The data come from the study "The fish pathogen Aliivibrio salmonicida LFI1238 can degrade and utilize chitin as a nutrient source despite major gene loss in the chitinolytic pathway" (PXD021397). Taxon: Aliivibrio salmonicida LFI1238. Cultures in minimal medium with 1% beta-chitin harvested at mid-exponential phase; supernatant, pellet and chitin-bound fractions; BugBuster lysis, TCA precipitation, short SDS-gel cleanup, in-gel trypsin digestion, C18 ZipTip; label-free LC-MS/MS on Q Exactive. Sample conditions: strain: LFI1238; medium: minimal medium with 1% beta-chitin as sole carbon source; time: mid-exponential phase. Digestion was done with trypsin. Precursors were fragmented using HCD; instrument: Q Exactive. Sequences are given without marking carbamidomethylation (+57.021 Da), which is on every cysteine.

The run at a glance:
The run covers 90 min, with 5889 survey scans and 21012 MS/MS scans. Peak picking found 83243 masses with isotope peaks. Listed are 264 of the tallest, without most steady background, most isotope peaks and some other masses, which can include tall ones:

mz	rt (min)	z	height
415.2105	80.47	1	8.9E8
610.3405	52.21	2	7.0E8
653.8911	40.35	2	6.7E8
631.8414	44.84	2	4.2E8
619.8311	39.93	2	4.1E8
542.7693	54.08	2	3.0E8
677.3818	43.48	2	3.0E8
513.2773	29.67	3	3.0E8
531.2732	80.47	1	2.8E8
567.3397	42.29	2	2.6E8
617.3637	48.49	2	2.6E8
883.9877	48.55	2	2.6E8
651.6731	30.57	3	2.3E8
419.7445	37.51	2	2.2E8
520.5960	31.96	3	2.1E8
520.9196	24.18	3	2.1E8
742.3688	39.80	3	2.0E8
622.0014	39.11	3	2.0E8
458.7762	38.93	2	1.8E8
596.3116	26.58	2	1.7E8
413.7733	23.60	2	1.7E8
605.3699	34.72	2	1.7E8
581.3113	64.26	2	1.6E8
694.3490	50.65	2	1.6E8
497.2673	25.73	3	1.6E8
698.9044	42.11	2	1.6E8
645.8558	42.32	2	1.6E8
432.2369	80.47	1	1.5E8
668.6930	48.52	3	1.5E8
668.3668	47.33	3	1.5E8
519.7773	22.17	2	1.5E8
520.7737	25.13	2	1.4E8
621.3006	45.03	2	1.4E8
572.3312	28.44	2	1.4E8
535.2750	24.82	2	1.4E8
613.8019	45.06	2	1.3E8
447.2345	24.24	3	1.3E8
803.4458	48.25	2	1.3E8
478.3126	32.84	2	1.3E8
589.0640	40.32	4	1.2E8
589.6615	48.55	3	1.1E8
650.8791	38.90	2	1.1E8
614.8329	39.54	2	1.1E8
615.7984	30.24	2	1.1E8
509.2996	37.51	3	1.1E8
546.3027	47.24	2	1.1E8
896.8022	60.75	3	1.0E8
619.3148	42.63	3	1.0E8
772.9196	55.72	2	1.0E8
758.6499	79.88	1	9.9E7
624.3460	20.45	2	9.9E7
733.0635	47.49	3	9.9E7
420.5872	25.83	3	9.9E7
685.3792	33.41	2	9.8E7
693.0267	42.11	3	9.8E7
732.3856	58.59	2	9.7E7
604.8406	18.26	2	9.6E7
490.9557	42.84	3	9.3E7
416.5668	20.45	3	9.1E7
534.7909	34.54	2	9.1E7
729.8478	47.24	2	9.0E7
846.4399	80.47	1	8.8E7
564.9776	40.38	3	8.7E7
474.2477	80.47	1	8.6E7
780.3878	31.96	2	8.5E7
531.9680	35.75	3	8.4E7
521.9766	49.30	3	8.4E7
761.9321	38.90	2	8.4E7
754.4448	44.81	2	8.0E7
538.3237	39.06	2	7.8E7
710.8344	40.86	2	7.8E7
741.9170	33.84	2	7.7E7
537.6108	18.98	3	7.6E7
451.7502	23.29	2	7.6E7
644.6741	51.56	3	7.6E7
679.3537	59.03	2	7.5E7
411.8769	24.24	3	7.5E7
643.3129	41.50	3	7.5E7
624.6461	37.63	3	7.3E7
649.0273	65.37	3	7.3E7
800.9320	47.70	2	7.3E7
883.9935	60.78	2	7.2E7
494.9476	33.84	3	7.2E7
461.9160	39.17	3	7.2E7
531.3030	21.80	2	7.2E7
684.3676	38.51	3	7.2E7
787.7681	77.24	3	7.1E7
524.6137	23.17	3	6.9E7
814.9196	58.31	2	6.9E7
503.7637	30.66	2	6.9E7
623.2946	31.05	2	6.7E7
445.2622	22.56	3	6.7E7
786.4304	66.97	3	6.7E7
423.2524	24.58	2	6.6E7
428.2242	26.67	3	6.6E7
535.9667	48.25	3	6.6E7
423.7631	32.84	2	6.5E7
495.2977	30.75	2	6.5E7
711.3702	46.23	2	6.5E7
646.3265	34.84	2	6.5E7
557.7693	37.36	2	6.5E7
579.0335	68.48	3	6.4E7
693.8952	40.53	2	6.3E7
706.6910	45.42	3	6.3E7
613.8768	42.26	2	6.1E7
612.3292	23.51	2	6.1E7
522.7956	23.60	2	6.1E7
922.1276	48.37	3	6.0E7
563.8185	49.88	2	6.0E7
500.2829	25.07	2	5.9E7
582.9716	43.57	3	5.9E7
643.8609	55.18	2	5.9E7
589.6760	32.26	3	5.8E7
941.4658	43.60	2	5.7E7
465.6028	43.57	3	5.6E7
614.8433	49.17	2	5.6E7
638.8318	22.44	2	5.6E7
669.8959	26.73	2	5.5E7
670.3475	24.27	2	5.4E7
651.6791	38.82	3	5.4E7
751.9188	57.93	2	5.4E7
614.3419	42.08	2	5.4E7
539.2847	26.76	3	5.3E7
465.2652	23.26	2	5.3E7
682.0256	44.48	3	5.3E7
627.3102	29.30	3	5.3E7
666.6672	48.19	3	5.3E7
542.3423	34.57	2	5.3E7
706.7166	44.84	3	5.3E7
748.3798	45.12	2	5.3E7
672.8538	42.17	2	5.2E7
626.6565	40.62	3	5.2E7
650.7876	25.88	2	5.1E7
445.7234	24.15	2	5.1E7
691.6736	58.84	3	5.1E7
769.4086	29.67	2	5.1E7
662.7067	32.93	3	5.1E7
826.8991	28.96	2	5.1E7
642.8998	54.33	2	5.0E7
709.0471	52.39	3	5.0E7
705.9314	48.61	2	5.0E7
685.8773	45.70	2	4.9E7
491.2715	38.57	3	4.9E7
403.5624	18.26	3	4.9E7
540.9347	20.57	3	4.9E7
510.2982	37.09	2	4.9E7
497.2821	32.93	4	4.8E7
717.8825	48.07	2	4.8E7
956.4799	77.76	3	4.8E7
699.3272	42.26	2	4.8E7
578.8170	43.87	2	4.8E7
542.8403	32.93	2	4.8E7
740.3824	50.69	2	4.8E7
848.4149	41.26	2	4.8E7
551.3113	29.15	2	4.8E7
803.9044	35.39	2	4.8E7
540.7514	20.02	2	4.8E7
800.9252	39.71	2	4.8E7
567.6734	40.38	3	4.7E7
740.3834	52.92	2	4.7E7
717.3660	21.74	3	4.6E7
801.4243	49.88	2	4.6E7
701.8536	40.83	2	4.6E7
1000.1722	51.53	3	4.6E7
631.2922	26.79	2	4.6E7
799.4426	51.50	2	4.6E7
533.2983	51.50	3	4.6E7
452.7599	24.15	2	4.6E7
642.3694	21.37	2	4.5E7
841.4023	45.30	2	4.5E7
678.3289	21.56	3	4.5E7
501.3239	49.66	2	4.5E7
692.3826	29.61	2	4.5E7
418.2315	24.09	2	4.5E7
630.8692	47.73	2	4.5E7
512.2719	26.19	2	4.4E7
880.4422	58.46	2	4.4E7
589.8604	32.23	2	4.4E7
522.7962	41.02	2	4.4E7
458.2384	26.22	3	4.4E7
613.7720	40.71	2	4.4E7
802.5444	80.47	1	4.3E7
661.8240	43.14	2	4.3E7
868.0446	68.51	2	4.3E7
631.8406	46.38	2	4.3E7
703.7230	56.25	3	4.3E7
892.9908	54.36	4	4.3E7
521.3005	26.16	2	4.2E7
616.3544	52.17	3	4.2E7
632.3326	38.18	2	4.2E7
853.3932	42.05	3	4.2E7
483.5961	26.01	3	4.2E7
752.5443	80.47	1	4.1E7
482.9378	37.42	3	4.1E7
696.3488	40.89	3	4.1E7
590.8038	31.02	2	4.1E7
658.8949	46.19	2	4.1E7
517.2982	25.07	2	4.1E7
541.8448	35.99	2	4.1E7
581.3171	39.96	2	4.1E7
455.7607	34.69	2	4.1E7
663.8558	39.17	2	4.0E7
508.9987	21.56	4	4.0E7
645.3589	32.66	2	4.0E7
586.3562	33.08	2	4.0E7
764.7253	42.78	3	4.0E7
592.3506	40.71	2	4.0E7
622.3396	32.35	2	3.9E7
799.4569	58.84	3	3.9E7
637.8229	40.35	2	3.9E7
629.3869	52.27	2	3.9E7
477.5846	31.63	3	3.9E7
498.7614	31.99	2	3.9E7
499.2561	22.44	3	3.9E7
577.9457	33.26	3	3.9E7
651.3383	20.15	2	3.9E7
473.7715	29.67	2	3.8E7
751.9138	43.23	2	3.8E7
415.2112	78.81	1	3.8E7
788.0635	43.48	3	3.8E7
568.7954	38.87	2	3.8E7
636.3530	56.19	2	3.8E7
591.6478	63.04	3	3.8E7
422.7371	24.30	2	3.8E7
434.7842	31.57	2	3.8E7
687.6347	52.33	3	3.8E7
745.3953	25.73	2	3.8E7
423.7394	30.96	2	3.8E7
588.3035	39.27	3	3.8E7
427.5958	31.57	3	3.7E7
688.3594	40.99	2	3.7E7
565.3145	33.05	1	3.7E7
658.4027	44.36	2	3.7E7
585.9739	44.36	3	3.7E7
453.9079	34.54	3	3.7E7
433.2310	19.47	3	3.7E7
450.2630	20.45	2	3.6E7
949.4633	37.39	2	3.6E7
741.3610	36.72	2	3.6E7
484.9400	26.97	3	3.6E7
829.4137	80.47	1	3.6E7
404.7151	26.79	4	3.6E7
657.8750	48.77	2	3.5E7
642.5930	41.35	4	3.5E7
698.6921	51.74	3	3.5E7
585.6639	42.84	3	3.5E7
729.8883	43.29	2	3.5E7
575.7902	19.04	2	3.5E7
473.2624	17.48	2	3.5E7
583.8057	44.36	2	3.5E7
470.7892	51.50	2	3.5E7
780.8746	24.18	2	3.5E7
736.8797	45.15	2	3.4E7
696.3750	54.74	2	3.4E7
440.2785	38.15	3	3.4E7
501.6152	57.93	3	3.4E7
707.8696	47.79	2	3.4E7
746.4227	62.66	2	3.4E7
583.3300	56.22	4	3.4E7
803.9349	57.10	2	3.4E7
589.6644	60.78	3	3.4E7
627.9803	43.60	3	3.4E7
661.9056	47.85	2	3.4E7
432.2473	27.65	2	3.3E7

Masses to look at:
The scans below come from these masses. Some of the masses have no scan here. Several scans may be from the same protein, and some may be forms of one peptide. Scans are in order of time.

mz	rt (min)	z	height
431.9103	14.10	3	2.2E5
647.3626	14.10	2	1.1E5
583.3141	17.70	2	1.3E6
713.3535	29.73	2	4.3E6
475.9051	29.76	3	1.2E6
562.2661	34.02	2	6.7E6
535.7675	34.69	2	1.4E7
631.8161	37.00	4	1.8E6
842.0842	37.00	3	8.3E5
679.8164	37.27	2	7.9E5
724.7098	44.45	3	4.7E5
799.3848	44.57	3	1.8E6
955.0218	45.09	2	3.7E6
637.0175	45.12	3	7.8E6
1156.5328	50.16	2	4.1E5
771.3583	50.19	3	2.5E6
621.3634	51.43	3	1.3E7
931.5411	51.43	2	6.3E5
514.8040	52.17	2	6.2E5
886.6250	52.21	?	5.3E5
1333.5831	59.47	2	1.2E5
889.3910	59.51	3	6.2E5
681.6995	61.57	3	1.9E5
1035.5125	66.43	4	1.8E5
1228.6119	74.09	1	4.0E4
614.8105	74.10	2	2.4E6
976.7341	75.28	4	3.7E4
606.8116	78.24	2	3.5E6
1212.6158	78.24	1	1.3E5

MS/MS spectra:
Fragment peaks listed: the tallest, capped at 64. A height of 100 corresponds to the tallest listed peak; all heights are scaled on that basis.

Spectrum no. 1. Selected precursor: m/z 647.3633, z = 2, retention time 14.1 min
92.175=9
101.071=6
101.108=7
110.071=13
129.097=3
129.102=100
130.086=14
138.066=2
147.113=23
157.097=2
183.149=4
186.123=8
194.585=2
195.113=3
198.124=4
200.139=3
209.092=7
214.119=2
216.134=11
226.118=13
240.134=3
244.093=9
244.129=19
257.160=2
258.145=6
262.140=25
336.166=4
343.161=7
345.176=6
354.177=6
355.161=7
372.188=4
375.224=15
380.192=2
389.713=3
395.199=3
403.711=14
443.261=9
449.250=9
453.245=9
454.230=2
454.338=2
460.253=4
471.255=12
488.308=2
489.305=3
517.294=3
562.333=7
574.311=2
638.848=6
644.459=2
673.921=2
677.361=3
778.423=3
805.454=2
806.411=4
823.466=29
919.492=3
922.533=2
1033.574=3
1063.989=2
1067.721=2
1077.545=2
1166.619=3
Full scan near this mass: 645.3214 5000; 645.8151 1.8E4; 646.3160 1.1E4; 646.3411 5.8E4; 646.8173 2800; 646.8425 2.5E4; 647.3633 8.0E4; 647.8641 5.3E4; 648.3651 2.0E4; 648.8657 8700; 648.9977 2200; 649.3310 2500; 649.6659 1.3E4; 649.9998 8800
Best match: KDQVPTHIIDK, probability 0.99
Assignments: 101.071: imm. Q, 101.108: a1, 110.071: imm. H, 129.102: y1-H2O, 130.086: y1-NH3, 147.113: y1, 216.134: a2, 226.118: b2-H2O, 244.093: int(DQ), 244.129: b2, 262.140: y2, 336.166: int(PTH), 343.161: int(DQV), 354.177: b3-H2O, 355.161: b3-NH3, 372.188: b3, 375.224: y3, 395.199: b7-NH3(2+), 403.711: b7(2+), 443.261: a4, 449.250: int(PTHI), 453.245: b4-H2O, 454.230: b4-NH3, 460.253: b8(2+), 471.255: b4, 488.308: y4, 562.333: int(PTHII), 574.311: b10(2+), 638.848: prec-NH3(2+), 677.361: int(PTHIID), 778.423: a7, 805.454: y7-H2O, 806.411: b7, 823.466: y7, 919.492: b8, 922.533: y8, 1033.574: y9-NH3

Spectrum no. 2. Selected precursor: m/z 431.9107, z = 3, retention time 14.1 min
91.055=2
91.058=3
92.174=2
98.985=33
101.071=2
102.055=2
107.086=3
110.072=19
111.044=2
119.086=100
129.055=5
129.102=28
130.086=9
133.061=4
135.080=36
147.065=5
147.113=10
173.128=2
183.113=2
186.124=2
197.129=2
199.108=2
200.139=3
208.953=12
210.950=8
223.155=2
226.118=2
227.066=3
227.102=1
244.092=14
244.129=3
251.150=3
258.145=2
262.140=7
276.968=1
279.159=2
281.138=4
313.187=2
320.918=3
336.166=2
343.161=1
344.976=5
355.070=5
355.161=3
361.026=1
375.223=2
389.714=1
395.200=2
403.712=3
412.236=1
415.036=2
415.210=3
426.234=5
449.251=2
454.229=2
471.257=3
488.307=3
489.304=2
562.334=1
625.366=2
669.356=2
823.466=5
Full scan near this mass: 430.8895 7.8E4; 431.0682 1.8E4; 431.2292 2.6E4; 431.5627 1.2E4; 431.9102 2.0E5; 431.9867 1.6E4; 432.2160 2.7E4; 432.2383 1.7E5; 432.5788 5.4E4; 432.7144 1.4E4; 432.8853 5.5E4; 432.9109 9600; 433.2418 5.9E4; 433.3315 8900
Same neutral mass as scan 1, in a different charge state and at about the same time. Recurring here: scan 1's b2, b4, b7(2+), y1, y2, y3, y4 and y7.
Best match: KDQVPTHIIDK, probability 0.99
Assignments: 101.071: imm. Q, 110.072: imm. H, 129.102: y1-H2O, 130.086: y1-NH3, 147.113: y1, 226.118: b2-H2O, 227.102: b2-NH3, 244.129: b2, 262.140: y2, 313.187: y5(2+), 336.166: int(PTH), 343.161: int(DQV), 355.161: b3-NH3, 375.223: y3, 395.200: b7-NH3(2+), 403.712: b7(2+), 412.236: y7(2+), 426.234: prec-NH3(3+), 449.251: int(PTHI), 454.229: b4-NH3, 471.257: b4, 488.307: y4, 562.334: int(PTHII), 625.366: y5, 669.356: b6, 823.466: y7

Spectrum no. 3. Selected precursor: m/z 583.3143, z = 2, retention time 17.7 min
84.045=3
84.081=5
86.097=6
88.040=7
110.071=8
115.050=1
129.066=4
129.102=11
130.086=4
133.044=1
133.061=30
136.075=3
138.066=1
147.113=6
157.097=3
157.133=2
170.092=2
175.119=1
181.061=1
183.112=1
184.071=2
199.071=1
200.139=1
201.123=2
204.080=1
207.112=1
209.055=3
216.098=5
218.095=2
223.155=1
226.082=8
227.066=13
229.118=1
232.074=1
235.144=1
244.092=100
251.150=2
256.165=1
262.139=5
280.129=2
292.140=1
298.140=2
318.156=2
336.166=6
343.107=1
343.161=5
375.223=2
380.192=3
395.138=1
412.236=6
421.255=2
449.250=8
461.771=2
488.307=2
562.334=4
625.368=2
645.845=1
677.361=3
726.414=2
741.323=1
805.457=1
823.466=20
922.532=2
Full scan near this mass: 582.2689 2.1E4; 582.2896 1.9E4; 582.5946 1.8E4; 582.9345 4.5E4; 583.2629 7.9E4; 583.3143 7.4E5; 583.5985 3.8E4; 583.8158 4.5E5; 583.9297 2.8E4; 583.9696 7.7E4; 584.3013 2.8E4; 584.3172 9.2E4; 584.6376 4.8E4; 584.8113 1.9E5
Compared with scan 2, the neutral mass is about 128.10 Da lighter. Shared peaks include that scan's y1, y2, y3, y4, y5, y7 and y7(2+). Moved by the same mass: scan 2's b4 to 343.161 (b3 here).
Best match: DQVPTHIIDK, probability 0.99
Assignments: 84.045: imm. Q-NH3, 84.081: imm. K-NH3, 86.097: imm. L/I, 88.040: a1, 110.071: imm. H, 129.102: y1-H2O, 130.086: y1-NH3, 147.113: y1, 201.123: int(ID-CO), 216.098: a2, 223.155: int(HI-CO), 226.082: b2-H2O, 227.066: b2-NH3, 229.118: int(ID), 244.092: b2, 251.150: int(HI), 262.139: y2, 318.156: int(PTH-H2O), 336.166: int(PTH), 343.161: b3, 375.223: y3, 412.236: y7(2+), 449.250: int(PTHI), 461.771: y8(2+), 488.307: y4, 562.334: int(PTHII), 625.368: y5, 677.361: int(PTHIID), 726.414: y6, 805.457: y7-H2O, 823.466: y7, 922.532: y8

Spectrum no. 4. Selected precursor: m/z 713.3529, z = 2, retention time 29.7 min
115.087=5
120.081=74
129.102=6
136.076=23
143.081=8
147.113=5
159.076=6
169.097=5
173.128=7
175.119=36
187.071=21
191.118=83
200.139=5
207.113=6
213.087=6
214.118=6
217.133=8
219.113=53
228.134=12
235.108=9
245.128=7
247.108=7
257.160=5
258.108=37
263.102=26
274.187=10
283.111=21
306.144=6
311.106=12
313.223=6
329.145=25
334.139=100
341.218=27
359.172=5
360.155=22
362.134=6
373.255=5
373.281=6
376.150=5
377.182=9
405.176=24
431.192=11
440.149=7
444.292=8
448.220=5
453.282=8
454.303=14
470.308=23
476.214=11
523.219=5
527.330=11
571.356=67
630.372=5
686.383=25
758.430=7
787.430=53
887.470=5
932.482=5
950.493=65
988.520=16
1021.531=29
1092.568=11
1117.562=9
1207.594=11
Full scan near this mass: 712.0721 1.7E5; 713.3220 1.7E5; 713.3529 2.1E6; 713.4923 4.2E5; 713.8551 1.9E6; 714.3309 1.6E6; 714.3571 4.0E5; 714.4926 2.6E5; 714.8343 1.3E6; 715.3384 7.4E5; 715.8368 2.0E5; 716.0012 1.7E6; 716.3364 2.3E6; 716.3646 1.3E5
Best match: AFDAAYTDTPVVR, probability 0.99
Assignments: 115.087: int(AA-CO), 120.081: imm. F, 136.076: imm. Y, 143.081: int(AA), 159.076: int(DA-CO), 175.119: y1, 187.071: int(DA), 191.118: a2, 207.113: int(AY-CO), 219.113: b2, 235.108: int(AY), 257.160: y2-NH3, 258.108: int(DAA), 263.102: int(FD), 274.187: y2, 306.144: a3, 334.139: b3, 373.255: y3, 377.182: a4, 405.176: b4, 448.220: a5, 453.282: y4-NH3, 470.308: y4, 476.214: b5, 571.356: y5, 686.383: y6, 787.430: y7, 932.482: y8-H2O, 950.493: y8, 1021.531: y9, 1092.568: y10, 1207.594: y11
Another precursor seems to contribute: M(ox)YETEQWAVVR (2+), giving 311.106: b2, 440.149: b3, 444.292: y4, 630.372: y5, 758.430: y6, 887.470: y7, 988.520: y8, 1117.562: y9

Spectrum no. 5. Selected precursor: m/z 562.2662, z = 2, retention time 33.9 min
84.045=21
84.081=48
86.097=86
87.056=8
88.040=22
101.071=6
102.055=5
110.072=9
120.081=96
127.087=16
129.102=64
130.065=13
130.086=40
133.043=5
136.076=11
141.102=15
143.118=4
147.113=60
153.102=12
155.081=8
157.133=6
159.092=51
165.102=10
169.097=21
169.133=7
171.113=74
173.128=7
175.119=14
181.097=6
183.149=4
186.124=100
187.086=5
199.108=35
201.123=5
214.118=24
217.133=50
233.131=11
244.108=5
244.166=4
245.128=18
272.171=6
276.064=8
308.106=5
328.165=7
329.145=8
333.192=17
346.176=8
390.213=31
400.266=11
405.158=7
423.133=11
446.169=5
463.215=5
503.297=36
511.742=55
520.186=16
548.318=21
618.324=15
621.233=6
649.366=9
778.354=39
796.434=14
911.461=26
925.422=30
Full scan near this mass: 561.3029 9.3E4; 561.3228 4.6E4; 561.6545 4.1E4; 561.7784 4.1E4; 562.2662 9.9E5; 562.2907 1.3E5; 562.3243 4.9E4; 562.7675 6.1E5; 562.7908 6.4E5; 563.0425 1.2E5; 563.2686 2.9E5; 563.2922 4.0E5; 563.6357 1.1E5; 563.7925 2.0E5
Best match: TPFCDIGWK, probability 0.99
Assignments: 84.081: imm. K-NH3, 86.097: imm. L/I, 88.040: imm. D, 120.081: imm. F, 129.102: y1-H2O, 130.086: y1-NH3, 133.043: imm. C(cam), 147.113: y1, 159.092: imm. W, 171.113: a2, 181.097: b2-H2O, 199.108: b2, 217.133: int(PF-CO), 244.108: int(GW), 245.128: int(PF), 276.064: int(CD), 308.106: int(FC), 328.165: b3-H2O, 333.192: y2, 346.176: b3, 390.213: y3, 405.158: int(PFC), 423.133: int(FCD), 446.169: int(CDIG), 463.215: y7(2+), 503.297: y4, 511.742: y8(2+), 520.186: int(PFCD), 618.324: y5, 621.233: b5, 778.354: y6, 925.422: y7

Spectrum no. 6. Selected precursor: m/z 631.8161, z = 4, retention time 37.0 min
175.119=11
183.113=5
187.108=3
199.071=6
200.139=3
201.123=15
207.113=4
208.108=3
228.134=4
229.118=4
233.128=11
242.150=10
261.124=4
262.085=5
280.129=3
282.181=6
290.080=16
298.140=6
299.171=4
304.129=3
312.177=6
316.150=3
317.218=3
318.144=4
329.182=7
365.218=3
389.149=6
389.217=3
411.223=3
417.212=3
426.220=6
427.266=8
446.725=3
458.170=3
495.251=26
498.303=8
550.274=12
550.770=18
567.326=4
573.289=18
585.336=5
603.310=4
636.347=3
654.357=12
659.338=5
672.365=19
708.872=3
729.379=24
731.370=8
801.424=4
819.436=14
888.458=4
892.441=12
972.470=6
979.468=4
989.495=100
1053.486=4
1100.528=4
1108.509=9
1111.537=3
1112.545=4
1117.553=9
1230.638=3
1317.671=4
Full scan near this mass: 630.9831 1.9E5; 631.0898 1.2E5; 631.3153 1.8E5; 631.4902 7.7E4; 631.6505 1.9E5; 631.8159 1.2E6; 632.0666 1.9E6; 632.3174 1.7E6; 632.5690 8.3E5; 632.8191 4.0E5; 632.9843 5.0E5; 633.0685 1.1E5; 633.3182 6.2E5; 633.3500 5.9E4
Best match: KANLASSFCEVSLQPYGVFNHR, probability 0.99
Assignments: 175.119: y1, 183.113: b2-NH3, 187.108: int(VS), 200.139: b2, 201.123: int(SL), 228.134: int(NL), 229.118: int(EV), 233.128: int(PY-CO), 242.150: int(LQ), 261.124: int(PY), 262.085: int(CE-CO), 290.080: int(CE), 298.140: int(EVS-H2O), 299.171: int(ANL), 312.177: y2, 316.150: int(EVS), 318.144: int(PYG), 329.182: int(SLQ), 389.149: int(CEV), 417.212: int(PYGV), 426.220: y3, 427.266: b4, 446.725: y7(2+), 495.251: y8(2+), 498.303: b5, 550.770: y9-NH3(2+), 567.326: b6-H2O, 573.289: y4, 585.336: b6, 654.357: b7-H2O, 659.338: y11(2+), 672.365: b7, 708.872: y12(2+), 729.379: y6, 801.424: b8-H2O, 819.436: b8, 892.441: y7, 972.470: y8-NH3, 979.468: b9, 989.495: y8, 1100.528: y9-NH3, 1108.509: b10, 1117.553: y9, 1230.638: y10, 1317.671: y11

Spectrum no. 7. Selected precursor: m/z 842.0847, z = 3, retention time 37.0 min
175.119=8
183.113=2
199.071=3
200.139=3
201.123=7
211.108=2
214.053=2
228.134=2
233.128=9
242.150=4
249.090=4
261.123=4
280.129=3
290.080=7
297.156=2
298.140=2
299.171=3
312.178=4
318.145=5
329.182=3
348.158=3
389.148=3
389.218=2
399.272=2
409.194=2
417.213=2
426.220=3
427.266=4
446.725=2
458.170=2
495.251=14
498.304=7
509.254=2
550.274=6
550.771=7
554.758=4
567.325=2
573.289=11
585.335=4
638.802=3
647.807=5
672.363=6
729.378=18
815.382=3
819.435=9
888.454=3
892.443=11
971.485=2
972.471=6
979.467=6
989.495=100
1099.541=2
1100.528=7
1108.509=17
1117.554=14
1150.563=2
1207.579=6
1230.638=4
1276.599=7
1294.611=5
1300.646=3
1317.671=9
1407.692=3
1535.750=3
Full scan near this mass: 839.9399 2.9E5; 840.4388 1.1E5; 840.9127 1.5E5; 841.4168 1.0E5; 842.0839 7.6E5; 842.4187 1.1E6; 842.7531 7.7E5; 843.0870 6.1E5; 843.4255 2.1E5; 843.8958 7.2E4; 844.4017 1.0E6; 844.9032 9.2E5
The same neutral mass as scan 6, at another charge and at about the same time. Recurring here: scan 6's y6, y7, y7(2+), y8, y8(2+), y9, y10 and y11.
Best match: KANLASSFCEVSLQPYGVFNHR, probability 0.99
Assignments: 175.119: y1, 183.113: b2-NH3, 200.139: b2, 201.123: int(SL), 228.134: int(NL), 233.128: int(PY-CO), 242.150: int(LQ), 261.123: int(PY), 290.080: int(CE), 297.156: b3-NH3, 299.171: int(ANL), 312.178: y2, 318.145: int(PYG), 329.182: int(SLQ), 389.148: int(CEV), 399.272: a4, 409.194: y3-NH3, 417.213: int(PYGV), 426.220: y3, 427.266: b4, 446.725: y7(2+), 495.251: y8(2+), 498.304: b5, 550.771: y9-NH3(2+), 554.758: b10(2+), 567.325: b6-H2O, 573.289: y4, 585.335: b6, 638.802: b12-H2O(2+), 647.807: b12(2+), 672.363: b7, 729.378: y6, 819.435: b8, 892.443: y7, 972.471: y8-NH3, 979.467: b9, 989.495: y8, 1100.528: y9-NH3, 1108.509: b10, 1117.554: y9, 1207.579: b11, 1230.638: y10, 1276.599: b12-H2O, 1294.611: b12, 1300.646: y11-NH3, 1317.671: y11, 1407.692: b13, 1535.750: b14

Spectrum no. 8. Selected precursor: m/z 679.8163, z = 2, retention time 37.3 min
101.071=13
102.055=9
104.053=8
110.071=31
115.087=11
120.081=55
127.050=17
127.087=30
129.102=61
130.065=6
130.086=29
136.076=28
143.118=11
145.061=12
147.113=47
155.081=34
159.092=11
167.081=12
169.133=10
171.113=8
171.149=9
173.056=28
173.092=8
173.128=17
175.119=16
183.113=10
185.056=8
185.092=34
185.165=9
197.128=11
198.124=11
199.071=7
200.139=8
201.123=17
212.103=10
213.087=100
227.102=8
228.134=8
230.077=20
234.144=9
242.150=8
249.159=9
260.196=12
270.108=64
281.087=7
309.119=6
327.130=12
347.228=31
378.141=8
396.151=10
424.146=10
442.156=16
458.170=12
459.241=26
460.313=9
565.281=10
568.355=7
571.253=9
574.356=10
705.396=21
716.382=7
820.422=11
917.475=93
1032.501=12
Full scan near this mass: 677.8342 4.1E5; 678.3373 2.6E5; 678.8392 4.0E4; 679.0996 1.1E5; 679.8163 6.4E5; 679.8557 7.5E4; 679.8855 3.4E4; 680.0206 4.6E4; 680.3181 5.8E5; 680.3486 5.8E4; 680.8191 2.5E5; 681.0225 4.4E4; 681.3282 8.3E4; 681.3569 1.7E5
Best match: N(deam)GGPDPDMNLSLK, probability 0.99
Assignments: 104.053: imm. M, 129.102: y1-H2O, 130.086: y1-NH3, 145.061: a2, 147.113: y1, 173.056: b2, 212.103: int(GGP), 230.077: b3, 260.196: y2, 270.108: int(GPD), 309.119: b4-H2O, 327.130: b4, 347.228: y3, 424.146: b5-H2O, 442.156: b5, 458.170: int(PDMN), 459.241: y8(2+), 460.313: y4, 565.281: y10(2+), 571.253: int(PDMNL), 574.356: y5, 705.396: y6, 820.422: y7, 917.475: y8, 1032.501: y9

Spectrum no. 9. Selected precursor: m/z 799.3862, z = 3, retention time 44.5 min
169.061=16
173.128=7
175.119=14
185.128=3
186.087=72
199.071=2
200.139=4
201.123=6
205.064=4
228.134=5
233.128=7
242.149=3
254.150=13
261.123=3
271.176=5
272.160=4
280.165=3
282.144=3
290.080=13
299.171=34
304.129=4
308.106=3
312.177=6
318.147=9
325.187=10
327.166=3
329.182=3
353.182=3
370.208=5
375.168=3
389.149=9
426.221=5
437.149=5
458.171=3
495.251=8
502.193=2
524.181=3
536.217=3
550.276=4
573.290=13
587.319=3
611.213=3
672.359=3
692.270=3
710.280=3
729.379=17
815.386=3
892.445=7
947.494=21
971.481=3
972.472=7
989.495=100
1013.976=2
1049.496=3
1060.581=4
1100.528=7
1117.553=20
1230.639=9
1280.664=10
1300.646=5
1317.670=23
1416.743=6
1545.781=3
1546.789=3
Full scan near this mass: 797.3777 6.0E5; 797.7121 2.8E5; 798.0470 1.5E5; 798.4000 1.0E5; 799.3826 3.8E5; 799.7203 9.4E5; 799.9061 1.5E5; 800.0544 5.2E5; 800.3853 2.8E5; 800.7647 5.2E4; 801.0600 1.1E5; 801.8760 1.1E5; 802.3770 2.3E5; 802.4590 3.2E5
Compared with scan 7, the neutral mass is about 128.10 Da lighter. Shared peaks include that scan's y4, y6, y7, y8, y8(2+), y9, y10 and y11. Moved by the same mass: that scan's b4 to 299.171 (b3 here), b5 to 370.208 (b4 here).
Best match: ANLASSFCEVSLQPYGVFNHR, probability 0.99
Assignments: 169.061: b2-NH3, 173.128: int(SL-CO), 175.119: y1, 185.128: int(LA), 186.087: b2, 200.139: int(NL-CO), 201.123: int(SL), 228.134: int(NL), 233.128: int(PY-CO), 242.149: int(LQ), 254.150: int(LAS-H2O), 261.123: int(PY), 271.176: a3, 272.160: int(LAS), 282.144: b3-NH3, 290.080: int(CE), 299.171: b3, 308.106: int(FC), 312.177: y2, 329.182: int(SLQ), 353.182: b4-NH3, 370.208: b4, 389.149: int(CEV), 426.221: y3, 437.149: int(FCE), 495.251: y8(2+), 524.181: int(SFCE), 536.217: int(FCEV), 573.290: y4, 672.359: y5, 729.379: y6, 892.445: y7, 972.472: y8-NH3, 989.495: y8, 1013.976: y17(2+), 1049.496: y18(2+), 1100.528: y9-NH3, 1117.553: y9, 1230.639: y10, 1300.646: y11-NH3, 1317.670: y11, 1416.743: y12, 1545.781: y13, 1546.789: y13+i
Another precursor seems to contribute: M(ox)GIGYLPQEASIFR (2+), giving 205.064: b2, 318.147: b3, 375.168: b4, 947.494: y8, 1060.581: y9, 1280.664: y11

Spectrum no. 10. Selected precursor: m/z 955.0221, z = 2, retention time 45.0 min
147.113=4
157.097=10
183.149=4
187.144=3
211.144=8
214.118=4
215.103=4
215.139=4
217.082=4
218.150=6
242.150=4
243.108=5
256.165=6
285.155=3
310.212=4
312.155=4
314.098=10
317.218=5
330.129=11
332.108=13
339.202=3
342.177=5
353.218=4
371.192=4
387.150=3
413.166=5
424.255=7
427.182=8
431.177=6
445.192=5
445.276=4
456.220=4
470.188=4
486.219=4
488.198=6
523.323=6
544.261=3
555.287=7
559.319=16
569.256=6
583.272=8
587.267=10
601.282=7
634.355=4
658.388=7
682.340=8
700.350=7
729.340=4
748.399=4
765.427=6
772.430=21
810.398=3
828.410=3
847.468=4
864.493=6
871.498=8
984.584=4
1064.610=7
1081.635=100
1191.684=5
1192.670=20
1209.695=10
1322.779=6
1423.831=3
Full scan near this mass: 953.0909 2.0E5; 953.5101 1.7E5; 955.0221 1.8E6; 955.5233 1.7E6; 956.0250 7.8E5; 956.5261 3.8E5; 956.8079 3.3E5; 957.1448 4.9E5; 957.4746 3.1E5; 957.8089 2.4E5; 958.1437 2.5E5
Best match: GVVDDTLQPLVNVNQVAK, probability 0.99
Assignments: 147.113: y1, 157.097: b2, 183.149: int(PL-CO), 187.144: int(TL-CO), 211.144: int(PL), 214.118: int(VN), 215.103: int(VD), 215.139: int(TL), 217.082: int(DT), 218.150: y2, 242.150: int(LQ), 243.108: int(NQ), 256.165: b3, 310.212: int(PLV), 314.098: int(DDT-H2O), 317.218: y3, 330.129: int(VDD), 332.108: int(DDT), 339.202: int(LQP), 342.177: int(VNQ), 371.192: b4, 424.255: int(PLVN), 431.177: int(VDDT), 445.192: int(DDTL), 445.276: y4, 456.220: int(NVNQ), 486.219: b5, 523.323: int(PLVNV), 559.319: y5, 569.256: b6-H2O, 587.267: b6, 658.388: y6, 682.340: b7-H2O, 700.350: b7, 772.430: y7, 810.398: b8-H2O, 828.410: b8, 871.498: y8, 984.584: y9, 1064.610: y10-NH3, 1081.635: y10, 1192.670: y11-NH3, 1209.695: y11, 1322.779: y12, 1423.831: y13

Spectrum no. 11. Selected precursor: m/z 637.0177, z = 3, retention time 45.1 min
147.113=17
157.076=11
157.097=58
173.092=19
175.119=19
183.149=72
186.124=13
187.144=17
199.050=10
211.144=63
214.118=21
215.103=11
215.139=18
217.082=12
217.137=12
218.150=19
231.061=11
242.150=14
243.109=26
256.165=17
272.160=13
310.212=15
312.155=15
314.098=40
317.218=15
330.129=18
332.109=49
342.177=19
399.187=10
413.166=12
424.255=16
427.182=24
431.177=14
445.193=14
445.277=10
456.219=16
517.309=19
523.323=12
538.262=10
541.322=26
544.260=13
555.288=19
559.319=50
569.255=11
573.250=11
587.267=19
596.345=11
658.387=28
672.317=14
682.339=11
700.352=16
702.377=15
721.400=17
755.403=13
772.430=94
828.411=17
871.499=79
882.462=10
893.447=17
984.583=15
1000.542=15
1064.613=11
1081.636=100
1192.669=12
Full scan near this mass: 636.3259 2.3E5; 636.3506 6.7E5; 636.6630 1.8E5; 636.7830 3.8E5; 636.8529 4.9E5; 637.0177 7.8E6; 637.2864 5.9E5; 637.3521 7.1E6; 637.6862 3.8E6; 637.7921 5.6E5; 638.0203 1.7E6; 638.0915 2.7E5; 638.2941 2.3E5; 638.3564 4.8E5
The same neutral mass as scan 10, in a different charge state and at about the same time. The peaks in common include scan 10's y3, y4, y5, y6, y7, y8, y9 and y10.
Best match: GVVDDTLQPLVNVNQVAK, probability 0.99
Assignments: 147.113: y1, 157.097: b2, 183.149: int(PL-CO), 186.124: int(VN-CO), 187.144: int(TL-CO), 211.144: int(PL), 214.118: int(VN), 215.103: int(VD), 215.139: int(TL), 217.082: int(DT), 218.150: y2, 231.061: int(DD), 242.150: int(LQ), 243.109: int(NQ), 256.165: b3, 310.212: int(PLV), 314.098: int(DDT-H2O), 317.218: y3, 330.129: int(VDD), 332.109: int(DDT), 342.177: int(VNQ), 424.255: int(PLVN), 431.177: int(VDDT), 445.193: int(DDTL), 445.277: y4, 456.219: int(NVNQ), 523.323: int(PLVNV), 541.322: y10(2+), 559.319: y5, 569.255: b6-H2O, 587.267: b6, 658.387: y6, 682.339: b7-H2O, 700.352: b7, 755.403: y7-NH3, 772.430: y7, 828.411: b8, 871.499: y8, 984.583: y9, 1064.613: y10-NH3, 1081.636: y10, 1192.669: y11-NH3

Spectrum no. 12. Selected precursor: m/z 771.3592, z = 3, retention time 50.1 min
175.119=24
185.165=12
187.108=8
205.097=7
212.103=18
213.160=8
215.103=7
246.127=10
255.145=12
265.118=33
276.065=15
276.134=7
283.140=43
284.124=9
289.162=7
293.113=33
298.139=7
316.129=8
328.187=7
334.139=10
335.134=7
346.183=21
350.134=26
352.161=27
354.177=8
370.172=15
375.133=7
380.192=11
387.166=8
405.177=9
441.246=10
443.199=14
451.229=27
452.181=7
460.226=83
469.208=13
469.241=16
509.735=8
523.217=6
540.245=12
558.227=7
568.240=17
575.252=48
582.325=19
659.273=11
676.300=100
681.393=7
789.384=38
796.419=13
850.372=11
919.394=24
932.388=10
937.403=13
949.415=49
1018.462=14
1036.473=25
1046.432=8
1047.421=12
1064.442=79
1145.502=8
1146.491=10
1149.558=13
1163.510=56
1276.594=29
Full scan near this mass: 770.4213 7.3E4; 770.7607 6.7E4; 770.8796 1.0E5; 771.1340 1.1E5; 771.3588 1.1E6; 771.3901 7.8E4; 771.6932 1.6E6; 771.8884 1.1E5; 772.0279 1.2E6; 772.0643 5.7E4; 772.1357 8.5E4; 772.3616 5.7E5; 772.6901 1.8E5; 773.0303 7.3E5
Best match: YEGFAPGGASVIVDCLTDNGNR, probability 0.99
Assignments: 175.119: y1, 185.165: int(VI-CO), 187.108: int(SV), 205.097: int(GF), 212.103: int(PGG), 213.160: int(VI), 215.103: int(VD), 265.118: a2, 276.065: int(DC), 276.134: int(GFA), 283.140: int(APGG), 289.162: y2, 293.113: b2, 316.129: int(EGF-H2O), 328.187: int(IVD), 334.139: int(EGF), 346.183: y3, 350.134: b3, 370.172: int(PGGAS), 375.133: int(VDC), 405.177: int(EGFA), 443.199: y4-NH3, 460.226: y4, 469.241: int(PGGASV), 540.245: a5, 558.227: y5-NH3, 568.240: b5, 575.252: y5, 659.273: y6-NH3, 676.300: y6, 789.384: y7, 850.372: b9, 919.394: b10-H2O, 932.388: y8-NH3, 937.403: b10, 949.415: y8, 1018.462: b11-H2O, 1036.473: b11, 1046.432: y9-H2O, 1047.421: y9-NH3, 1064.442: y9, 1145.502: y10-H2O, 1146.491: y10-NH3, 1149.558: b12, 1163.510: y10, 1276.594: y11

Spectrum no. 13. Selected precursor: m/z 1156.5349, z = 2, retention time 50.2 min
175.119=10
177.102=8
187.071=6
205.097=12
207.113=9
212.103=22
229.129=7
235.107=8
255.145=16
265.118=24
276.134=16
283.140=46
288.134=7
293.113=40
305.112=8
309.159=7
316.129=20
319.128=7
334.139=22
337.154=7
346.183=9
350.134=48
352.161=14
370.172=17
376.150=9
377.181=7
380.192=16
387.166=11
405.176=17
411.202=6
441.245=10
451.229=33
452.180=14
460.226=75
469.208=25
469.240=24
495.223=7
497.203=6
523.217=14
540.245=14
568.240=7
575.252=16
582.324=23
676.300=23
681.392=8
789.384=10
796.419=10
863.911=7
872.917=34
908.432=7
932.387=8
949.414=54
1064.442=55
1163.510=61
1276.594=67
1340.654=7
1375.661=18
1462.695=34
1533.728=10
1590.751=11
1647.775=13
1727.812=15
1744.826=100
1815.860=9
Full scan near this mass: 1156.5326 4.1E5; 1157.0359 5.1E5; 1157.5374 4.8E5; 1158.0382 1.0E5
Same neutral mass as scan 12, in a different charge state and at about the same time. Recurring here: that scan's y4, y5, y6, y7, y8, y9, y10 and y11.
Best match: YEGFAPGGASVIVDCLTDNGNR, probability 0.99
Assignments: 175.119: y1, 177.102: int(GF-CO), 187.071: int(EG), 205.097: int(GF), 212.103: int(PGG), 265.118: a2, 276.134: int(GFA), 283.140: int(APGG), 293.113: b2, 316.129: int(EGF-H2O), 334.139: int(EGF), 346.183: y3, 350.134: b3, 370.172: int(PGGAS), 405.176: int(EGFA), 460.226: y4, 469.208: a4, 469.240: int(PGGASV), 497.203: b4, 540.245: a5, 568.240: b5, 575.252: y5, 676.300: y6, 789.384: y7, 863.911: y17-H2O(2+), 872.917: y17(2+), 908.432: y18(2+), 932.387: y8-NH3, 949.414: y8, 1064.442: y9, 1163.510: y10, 1276.594: y11, 1375.661: y12, 1462.695: y13, 1533.728: y14, 1590.751: y15, 1647.775: y16, 1727.812: y17-NH3, 1744.826: y17, 1815.860: y18

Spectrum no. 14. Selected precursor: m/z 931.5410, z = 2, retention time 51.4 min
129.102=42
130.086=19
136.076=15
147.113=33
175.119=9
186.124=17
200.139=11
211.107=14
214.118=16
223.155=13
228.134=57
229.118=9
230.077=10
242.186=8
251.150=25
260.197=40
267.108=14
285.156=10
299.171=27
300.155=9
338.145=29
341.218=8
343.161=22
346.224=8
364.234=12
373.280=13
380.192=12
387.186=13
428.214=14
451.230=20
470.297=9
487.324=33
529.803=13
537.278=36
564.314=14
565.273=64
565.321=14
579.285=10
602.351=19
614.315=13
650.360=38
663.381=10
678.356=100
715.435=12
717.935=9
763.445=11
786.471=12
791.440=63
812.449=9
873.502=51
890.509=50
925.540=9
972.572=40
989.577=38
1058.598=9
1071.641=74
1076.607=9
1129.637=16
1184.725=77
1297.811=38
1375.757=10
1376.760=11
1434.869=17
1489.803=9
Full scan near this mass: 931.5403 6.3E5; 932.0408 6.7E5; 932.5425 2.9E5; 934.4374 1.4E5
Best match: VQAEHLIVVSAIDNLLK, probability 0.99
Assignments: 129.102: y1-H2O, 130.086: y1-NH3, 147.113: y1, 200.139: a2, 211.107: b2-NH3, 223.155: int(HL-CO), 228.134: b2, 229.118: int(ID), 230.077: int(DN), 242.186: y2-H2O, 251.150: int(HL), 260.197: y2, 267.108: int(EH), 299.171: b3, 300.155: int(AID), 338.145: int(AEH), 341.218: int(NLL), 343.161: int(IDN), 364.234: int(HLI), 373.280: y3, 380.192: int(EHL), 387.186: int(SAID), 428.214: b4, 451.230: int(AEHL), 470.297: y4-NH3, 487.324: y4, 529.803: b10-H2O(2+), 537.278: a5, 565.273: b5, 565.321: b11-H2O(2+), 602.351: y5, 650.360: a6, 678.356: b6, 715.435: y6, 717.935: y13(2+), 763.445: a7, 786.471: y7, 791.440: b7, 873.502: y8, 890.509: b8, 972.572: y9, 989.577: b9, 1058.598: b10-H2O, 1071.641: y10, 1076.607: b10, 1129.637: b11-H2O, 1184.725: y11, 1297.811: y12, 1375.757: b13, 1376.760: b13+i, 1434.869: y13, 1489.803: b14

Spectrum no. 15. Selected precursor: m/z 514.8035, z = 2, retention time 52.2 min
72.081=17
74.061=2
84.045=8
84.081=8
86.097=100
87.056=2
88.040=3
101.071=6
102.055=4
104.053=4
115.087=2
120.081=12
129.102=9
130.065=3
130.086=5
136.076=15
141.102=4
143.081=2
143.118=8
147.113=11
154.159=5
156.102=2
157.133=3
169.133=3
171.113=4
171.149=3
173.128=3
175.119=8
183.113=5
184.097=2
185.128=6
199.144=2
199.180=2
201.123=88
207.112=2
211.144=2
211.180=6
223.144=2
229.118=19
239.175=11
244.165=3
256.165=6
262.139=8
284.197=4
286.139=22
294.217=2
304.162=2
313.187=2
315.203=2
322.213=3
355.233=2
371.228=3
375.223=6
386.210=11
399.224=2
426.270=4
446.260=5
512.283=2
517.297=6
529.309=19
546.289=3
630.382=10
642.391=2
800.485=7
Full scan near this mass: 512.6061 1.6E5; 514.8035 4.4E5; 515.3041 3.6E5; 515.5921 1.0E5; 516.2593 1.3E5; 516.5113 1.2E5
Best match: DLGILAALDK, probability 0.99
Assignments: 84.081: imm. K-NH3, 86.097: imm. L/I, 88.040: a1, 115.087: int(AA-CO), 129.102: y1-H2O, 130.086: y1-NH3, 143.081: int(AA), 143.118: int(LG-CO), 147.113: y1, 157.133: int(LA-CO), 171.113: int(LG), 185.128: int(LA), 201.123: a2, 229.118: b2, 256.165: int(LAA), 262.139: y2, 284.197: int(LGI), 286.139: b3, 355.233: int(GILA), 371.228: a4, 375.223: y3, 399.224: b4, 446.260: y4, 517.297: y5, 630.382: y6, 800.485: y8

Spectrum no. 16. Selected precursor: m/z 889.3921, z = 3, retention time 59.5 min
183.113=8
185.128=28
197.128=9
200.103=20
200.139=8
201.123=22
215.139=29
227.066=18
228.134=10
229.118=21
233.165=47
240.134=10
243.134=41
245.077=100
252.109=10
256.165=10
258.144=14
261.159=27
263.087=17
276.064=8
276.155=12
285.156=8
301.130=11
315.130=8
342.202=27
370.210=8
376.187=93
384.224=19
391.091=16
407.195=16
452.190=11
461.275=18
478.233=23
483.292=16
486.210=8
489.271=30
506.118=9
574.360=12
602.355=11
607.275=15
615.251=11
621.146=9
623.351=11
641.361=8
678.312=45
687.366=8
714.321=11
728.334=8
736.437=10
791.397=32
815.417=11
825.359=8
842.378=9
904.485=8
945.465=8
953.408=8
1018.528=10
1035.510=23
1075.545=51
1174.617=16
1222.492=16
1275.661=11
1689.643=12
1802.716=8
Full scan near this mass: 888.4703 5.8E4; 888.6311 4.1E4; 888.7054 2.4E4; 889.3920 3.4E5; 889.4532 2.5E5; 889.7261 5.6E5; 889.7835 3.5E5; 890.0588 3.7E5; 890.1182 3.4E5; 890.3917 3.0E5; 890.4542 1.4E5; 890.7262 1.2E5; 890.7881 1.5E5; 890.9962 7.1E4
Best match: FLDLLDDCDDVQQVYHNAELED, probability 0.90
Assignments: 233.165: a2, 245.077: y2-H2O, 261.159: b2, 263.087: y2, 315.130: int(NAE), 342.202: int(LDL), 376.187: b3, 391.091: int(DDC), 452.190: int(HNAE), 461.275: a4, 486.210: int(YHNA), 489.271: b4, 506.118: int(DDCD), 574.360: a5, 602.355: b5, 714.321: y12-NH3(2+), 1222.492: b10
Another precursor seems to contribute: AIAQVGTISANSDYTVGNLIAEAMEK (3+), giving 185.128: b2, 256.165: b3, 276.155: y2, 384.224: b4, 407.195: y3, 478.233: y4, 483.292: b5, 607.275: y5, 641.361: b7, 678.312: y6, 791.397: y7, 904.485: y8, 1018.528: y9, 1075.545: y10, 1174.617: y11, 1275.661: y12

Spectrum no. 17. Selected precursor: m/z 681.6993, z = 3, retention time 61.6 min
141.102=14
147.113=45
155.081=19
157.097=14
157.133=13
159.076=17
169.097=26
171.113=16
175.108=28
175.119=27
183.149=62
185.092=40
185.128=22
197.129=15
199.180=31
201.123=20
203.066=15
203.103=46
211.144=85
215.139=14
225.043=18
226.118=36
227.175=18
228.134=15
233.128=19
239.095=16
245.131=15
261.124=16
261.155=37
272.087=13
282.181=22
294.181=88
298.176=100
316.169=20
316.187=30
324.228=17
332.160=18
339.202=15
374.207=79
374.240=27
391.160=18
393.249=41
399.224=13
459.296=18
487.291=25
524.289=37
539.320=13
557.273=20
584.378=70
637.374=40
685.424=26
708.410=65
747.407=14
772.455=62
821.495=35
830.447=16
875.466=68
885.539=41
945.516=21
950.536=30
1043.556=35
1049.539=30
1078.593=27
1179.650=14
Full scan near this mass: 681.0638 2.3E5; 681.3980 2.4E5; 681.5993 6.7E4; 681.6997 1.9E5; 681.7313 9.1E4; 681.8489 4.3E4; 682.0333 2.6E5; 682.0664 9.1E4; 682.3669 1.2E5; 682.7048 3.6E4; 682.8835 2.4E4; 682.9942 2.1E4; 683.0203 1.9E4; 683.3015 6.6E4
Best match: TTIIGASGYTGAELALMVFK, probability 0.99
Assignments: 147.113: y1, 175.108: a2, 185.092: b2-H2O, 197.129: y3(2+), 203.103: b2, 294.181: y2, 298.176: b3-H2O, 316.169: int(ALM), 316.187: b3, 393.249: y3, 524.289: y4, 539.320: b6-H2O, 637.374: y5, 708.410: y6, 821.495: y7, 950.536: y8, 1078.593: y10, 1179.650: y11

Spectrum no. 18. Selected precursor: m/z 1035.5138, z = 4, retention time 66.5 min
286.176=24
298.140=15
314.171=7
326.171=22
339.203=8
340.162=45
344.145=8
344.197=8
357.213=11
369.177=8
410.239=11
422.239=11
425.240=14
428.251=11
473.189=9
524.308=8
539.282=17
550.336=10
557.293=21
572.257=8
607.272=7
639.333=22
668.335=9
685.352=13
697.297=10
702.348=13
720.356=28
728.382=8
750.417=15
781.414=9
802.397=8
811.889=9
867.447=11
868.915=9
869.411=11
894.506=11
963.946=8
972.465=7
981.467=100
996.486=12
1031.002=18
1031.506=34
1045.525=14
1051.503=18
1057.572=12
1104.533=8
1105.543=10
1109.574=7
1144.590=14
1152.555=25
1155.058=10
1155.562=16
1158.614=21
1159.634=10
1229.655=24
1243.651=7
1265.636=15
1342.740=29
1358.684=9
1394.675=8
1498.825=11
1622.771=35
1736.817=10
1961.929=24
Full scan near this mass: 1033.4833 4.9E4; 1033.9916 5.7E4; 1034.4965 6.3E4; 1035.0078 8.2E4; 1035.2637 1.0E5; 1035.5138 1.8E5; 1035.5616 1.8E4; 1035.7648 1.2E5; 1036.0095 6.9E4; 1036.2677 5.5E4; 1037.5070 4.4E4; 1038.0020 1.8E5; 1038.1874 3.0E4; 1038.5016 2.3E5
Best match: TALAAEYPDLVVDVEEITFVPQNPMEITGEDAEKFQK with an M+2 precursor, probability 0.99
Assignments: 286.176: b3, 314.171: int(VVD), 326.171: int(PDL), 339.203: b4-H2O, 340.162: int(PQN), 344.145: int(DVE), 344.197: int(FVP), 357.213: b4, 410.239: b5-H2O, 422.239: y3, 425.240: int(PDLV), 428.251: b5, 473.189: int(DVEE), 524.308: int(PDLVV), 539.282: b6-H2O, 550.336: y4, 557.293: b6, 639.333: int(PDLVVD), 697.297: int(PQNPME), 702.348: b7-H2O, 720.356: b7, 750.417: y6, 811.889: y14(2+), 868.915: y15(2+), 869.411: y15(2+)+i, 972.465: y17-H2O(2+), 981.467: y17(2+), 1031.002: y18(2+), 1031.506: y27(3+), 1045.525: b10, 1051.503: y9, 1104.533: y19(2+), 1144.590: b11, 1152.555: y10, 1155.058: y20(2+), 1155.562: y20(2+)+i, 1243.651: b12, 1265.636: y11, 1358.684: b13, 1394.675: y12, 1622.771: y14, 1736.817: y15, 1961.929: y17

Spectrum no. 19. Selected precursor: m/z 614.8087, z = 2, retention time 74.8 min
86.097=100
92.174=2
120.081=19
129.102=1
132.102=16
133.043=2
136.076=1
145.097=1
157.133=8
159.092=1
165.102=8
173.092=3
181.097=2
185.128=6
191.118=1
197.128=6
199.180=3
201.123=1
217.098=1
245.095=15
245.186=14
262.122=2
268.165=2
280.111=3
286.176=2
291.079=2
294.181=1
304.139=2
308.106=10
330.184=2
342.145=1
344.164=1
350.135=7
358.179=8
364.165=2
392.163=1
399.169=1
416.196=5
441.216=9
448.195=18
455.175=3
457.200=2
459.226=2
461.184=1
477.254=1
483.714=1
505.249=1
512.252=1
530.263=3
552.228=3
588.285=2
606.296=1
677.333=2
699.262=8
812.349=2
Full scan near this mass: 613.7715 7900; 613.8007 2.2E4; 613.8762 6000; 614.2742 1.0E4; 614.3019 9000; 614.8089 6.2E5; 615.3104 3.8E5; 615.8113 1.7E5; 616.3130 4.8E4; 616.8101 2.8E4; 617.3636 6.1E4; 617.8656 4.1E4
Best match: FCFPM(ox)LTALI, probability 0.99
Assignments: 86.097: imm. L/I, 120.081: imm. F, 132.102: y1, 133.043: imm. C(cam), 145.097: int(TA-CO), 157.133: int(AL-CO), 173.092: int(TA), 185.128: int(AL), 245.095: int(PM(ox)), 245.186: y2, 268.165: int(LTA-H2O), 280.111: a2, 286.176: int(LTA), 308.106: b2, 358.179: int(PM(ox)L), 392.163: int(FPM(ox)), 455.175: b3, 459.226: int(PM(ox)LT), 505.249: int(FPM(ox)L), 530.263: int(PM(ox)LTA), 552.228: b4, 606.296: prec-NH3(2+), 699.262: b5, 812.349: b6

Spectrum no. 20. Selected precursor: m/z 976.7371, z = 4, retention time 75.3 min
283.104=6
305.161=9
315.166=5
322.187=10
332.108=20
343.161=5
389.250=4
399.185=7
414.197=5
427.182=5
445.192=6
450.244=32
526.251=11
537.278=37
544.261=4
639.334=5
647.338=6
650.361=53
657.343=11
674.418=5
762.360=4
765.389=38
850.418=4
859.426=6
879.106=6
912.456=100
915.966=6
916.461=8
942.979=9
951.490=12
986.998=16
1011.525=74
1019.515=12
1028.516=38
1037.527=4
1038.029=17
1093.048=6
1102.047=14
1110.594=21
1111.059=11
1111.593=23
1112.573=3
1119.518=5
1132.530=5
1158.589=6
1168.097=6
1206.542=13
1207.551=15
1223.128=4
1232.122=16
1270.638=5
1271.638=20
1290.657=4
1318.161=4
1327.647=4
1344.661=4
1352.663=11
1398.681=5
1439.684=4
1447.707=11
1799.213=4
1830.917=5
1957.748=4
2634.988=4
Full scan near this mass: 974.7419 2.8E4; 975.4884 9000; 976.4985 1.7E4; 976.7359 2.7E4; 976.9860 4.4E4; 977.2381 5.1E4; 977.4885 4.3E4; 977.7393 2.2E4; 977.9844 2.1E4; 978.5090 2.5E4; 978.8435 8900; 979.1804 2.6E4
Best match: ESDIVLLATAHEVSHDLAATFLENGCVVFDLSGAFR, probability 0.99
Assignments: 305.161: y2-NH3, 322.187: y2, 332.108: b3, 414.197: int(LENG), 427.182: b4-H2O, 445.192: b4, 450.244: y4, 526.251: b5-H2O, 537.278: y5, 544.261: b5, 639.334: b6-H2O, 650.361: y6, 657.343: b6, 765.389: y7, 850.418: b16-H2O(2+), 859.426: b16(2+), 912.456: y8, 915.966: b17(2+), 916.461: b17(2+)+i, 951.490: b18(2+), 986.998: b19(2+), 1011.525: y9, 1028.516: b20-H2O(2+), 1037.527: b20(2+), 1102.047: b21-H2O(2+), 1110.594: y10, 1111.059: b21(2+), 1111.593: y10+i, 1158.589: b22-H2O(2+), 1223.128: b23-H2O(2+), 1232.122: b23(2+), 1327.647: y12, 1830.917: b17

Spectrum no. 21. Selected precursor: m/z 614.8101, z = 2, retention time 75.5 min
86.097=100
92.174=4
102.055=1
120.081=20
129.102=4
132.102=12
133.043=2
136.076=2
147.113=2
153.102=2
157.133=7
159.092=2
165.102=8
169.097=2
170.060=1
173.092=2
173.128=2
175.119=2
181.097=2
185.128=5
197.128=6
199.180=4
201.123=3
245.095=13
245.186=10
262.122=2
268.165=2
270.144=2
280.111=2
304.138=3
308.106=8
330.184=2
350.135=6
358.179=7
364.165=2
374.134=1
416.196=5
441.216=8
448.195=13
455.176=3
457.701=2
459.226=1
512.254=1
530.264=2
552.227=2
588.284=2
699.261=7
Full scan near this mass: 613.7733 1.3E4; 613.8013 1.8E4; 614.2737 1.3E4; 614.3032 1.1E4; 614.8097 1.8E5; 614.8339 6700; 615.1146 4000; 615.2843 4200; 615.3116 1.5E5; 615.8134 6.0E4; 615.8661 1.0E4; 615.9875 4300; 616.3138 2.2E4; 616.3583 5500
The same precursor as scan 19. Shared peaks include scan 19's b2, b3, b4, b5, y1 and y2.
Best match: FCFPM(ox)LTALI, probability 0.99
Assignments: 86.097: imm. L/I, 120.081: imm. F, 132.102: y1, 133.043: imm. C(cam), 157.133: int(AL-CO), 173.092: int(TA), 185.128: int(AL), 245.095: int(PM(ox)), 245.186: y2, 280.111: a2, 308.106: b2, 358.179: int(PM(ox)L), 455.176: b3, 459.226: int(PM(ox)LT), 530.264: int(PM(ox)LTA), 552.227: b4, 699.261: b5

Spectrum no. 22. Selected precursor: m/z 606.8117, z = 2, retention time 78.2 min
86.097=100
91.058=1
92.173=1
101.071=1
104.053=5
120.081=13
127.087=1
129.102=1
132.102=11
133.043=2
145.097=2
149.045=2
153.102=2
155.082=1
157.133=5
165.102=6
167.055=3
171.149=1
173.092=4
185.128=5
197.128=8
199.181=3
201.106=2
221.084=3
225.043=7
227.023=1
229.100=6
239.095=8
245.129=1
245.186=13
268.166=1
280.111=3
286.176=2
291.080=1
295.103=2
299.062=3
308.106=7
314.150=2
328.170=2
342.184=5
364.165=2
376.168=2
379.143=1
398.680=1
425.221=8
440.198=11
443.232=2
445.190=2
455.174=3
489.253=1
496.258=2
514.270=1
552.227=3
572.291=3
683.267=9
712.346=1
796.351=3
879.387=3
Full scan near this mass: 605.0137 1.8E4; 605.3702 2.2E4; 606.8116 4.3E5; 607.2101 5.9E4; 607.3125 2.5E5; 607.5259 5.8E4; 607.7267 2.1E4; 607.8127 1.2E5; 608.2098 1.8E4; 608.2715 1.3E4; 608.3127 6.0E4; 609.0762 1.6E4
Relative to scan 19, the neutral mass is about 15.99 Da lighter. Shared peaks include that scan's b2, b3, b4, y1 and y2. Shifted by that mass: that scan's b5 to 683.267, b6 to 796.351.
Best match: FCFPMLTALI, probability 0.99
Assignments: 86.097: imm. L/I, 104.053: imm. M, 120.081: imm. F, 132.102: y1, 133.043: imm. C(cam), 145.097: int(TA-CO), 155.082: int(TA-H2O), 157.133: int(AL-CO), 173.092: int(TA), 185.128: int(AL), 201.106: int(PM-CO), 229.100: int(PM), 245.129: int(FP), 245.186: y2, 268.166: int(LTA-H2O), 280.111: a2, 286.176: int(LTA), 308.106: b2, 342.184: int(PML), 376.168: int(FPM), 443.232: int(PMLT), 455.174: b3, 489.253: int(FPML), 514.270: int(PMLTA), 552.227: b4, 683.267: b5, 796.351: b6, 879.387: b7-H2O

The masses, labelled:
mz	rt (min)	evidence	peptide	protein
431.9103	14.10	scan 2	KDQVPTHIIDK	VSAL_II0141
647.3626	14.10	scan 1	KDQVPTHIIDK	VSAL_II0141
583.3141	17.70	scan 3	DQVPTHIIDK	VSAL_II0141
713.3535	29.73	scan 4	AFDAAYTDTPVVR	argC
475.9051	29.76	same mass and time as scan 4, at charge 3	AFDAAYTDTPVVR	argC
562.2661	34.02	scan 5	TPFCDIGWK	argC
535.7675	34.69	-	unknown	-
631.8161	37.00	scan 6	KANLASSFCEVSLQPYGVFNHR	argC
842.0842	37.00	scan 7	KANLASSFCEVSLQPYGVFNHR	argC
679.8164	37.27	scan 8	N(deam)GGPDPDMNLSLK	VSAL_II0141
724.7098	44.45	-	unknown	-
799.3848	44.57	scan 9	ANLASSFCEVSLQPYGVFNHR	argC
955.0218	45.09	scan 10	GVVDDTLQPLVNVNQVAK	argC
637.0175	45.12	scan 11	GVVDDTLQPLVNVNQVAK	argC
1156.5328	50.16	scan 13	YEGFAPGGASVIVDCLTDNGNR	VSAL_II0141
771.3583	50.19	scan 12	YEGFAPGGASVIVDCLTDNGNR	VSAL_II0141
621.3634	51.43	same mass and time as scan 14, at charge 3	VQAEHLIVVSAIDNLLK	argC
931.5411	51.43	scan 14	VQAEHLIVVSAIDNLLK	argC
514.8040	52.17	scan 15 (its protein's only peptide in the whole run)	DLGILAALDK	O-methyltransferase (B6EI54) (rests on one peptide)
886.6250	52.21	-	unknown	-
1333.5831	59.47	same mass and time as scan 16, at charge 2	FLDLLDDCDDVQQVYHNAELED	VSAL_II0141
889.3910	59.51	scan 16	FLDLLDDCDDVQQVYHNAELED	VSAL_II0141
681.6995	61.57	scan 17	TTIIGASGYTGAELALMVFK	argC
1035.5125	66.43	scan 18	TALAAEYPDLVVDVEEITFVPQNPMEITGEDAEKFQK with an M+2 precursor	VSAL_II0141
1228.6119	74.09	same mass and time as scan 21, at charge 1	FCFPM(ox)LTALI	argC
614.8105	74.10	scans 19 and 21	FCFPM(ox)LTALI	argC
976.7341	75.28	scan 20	ESDIVLLATAHEVSHDLAATFLENGCVVFDLSGAFR	argC
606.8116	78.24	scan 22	FCFPMLTALI	argC
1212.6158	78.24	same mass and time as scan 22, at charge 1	FCFPMLTALI	argC

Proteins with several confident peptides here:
- Scans 1, 2, 3, 8, 12, 13, 16 and 18: 6 peptides of Probable transcriptional regulatory protein VSAL_II0141 (VSAL_II0141, B6EQC3). These scans cover residues 36-48, 56-66, 84-105 and 182-240 of its 240 residues.
- Scans 4, 5, 6, 7, 9, 10, 11, 14, 17, 19, 20, 21 and 22: 9 peptides of N-acetyl-gamma-glutamyl-phosphate reductase (argC, B6EMN6). These scans cover residues 4-23, 54-107, 192-213, 259-271, 286-311 and 325-334 of its 334 residues.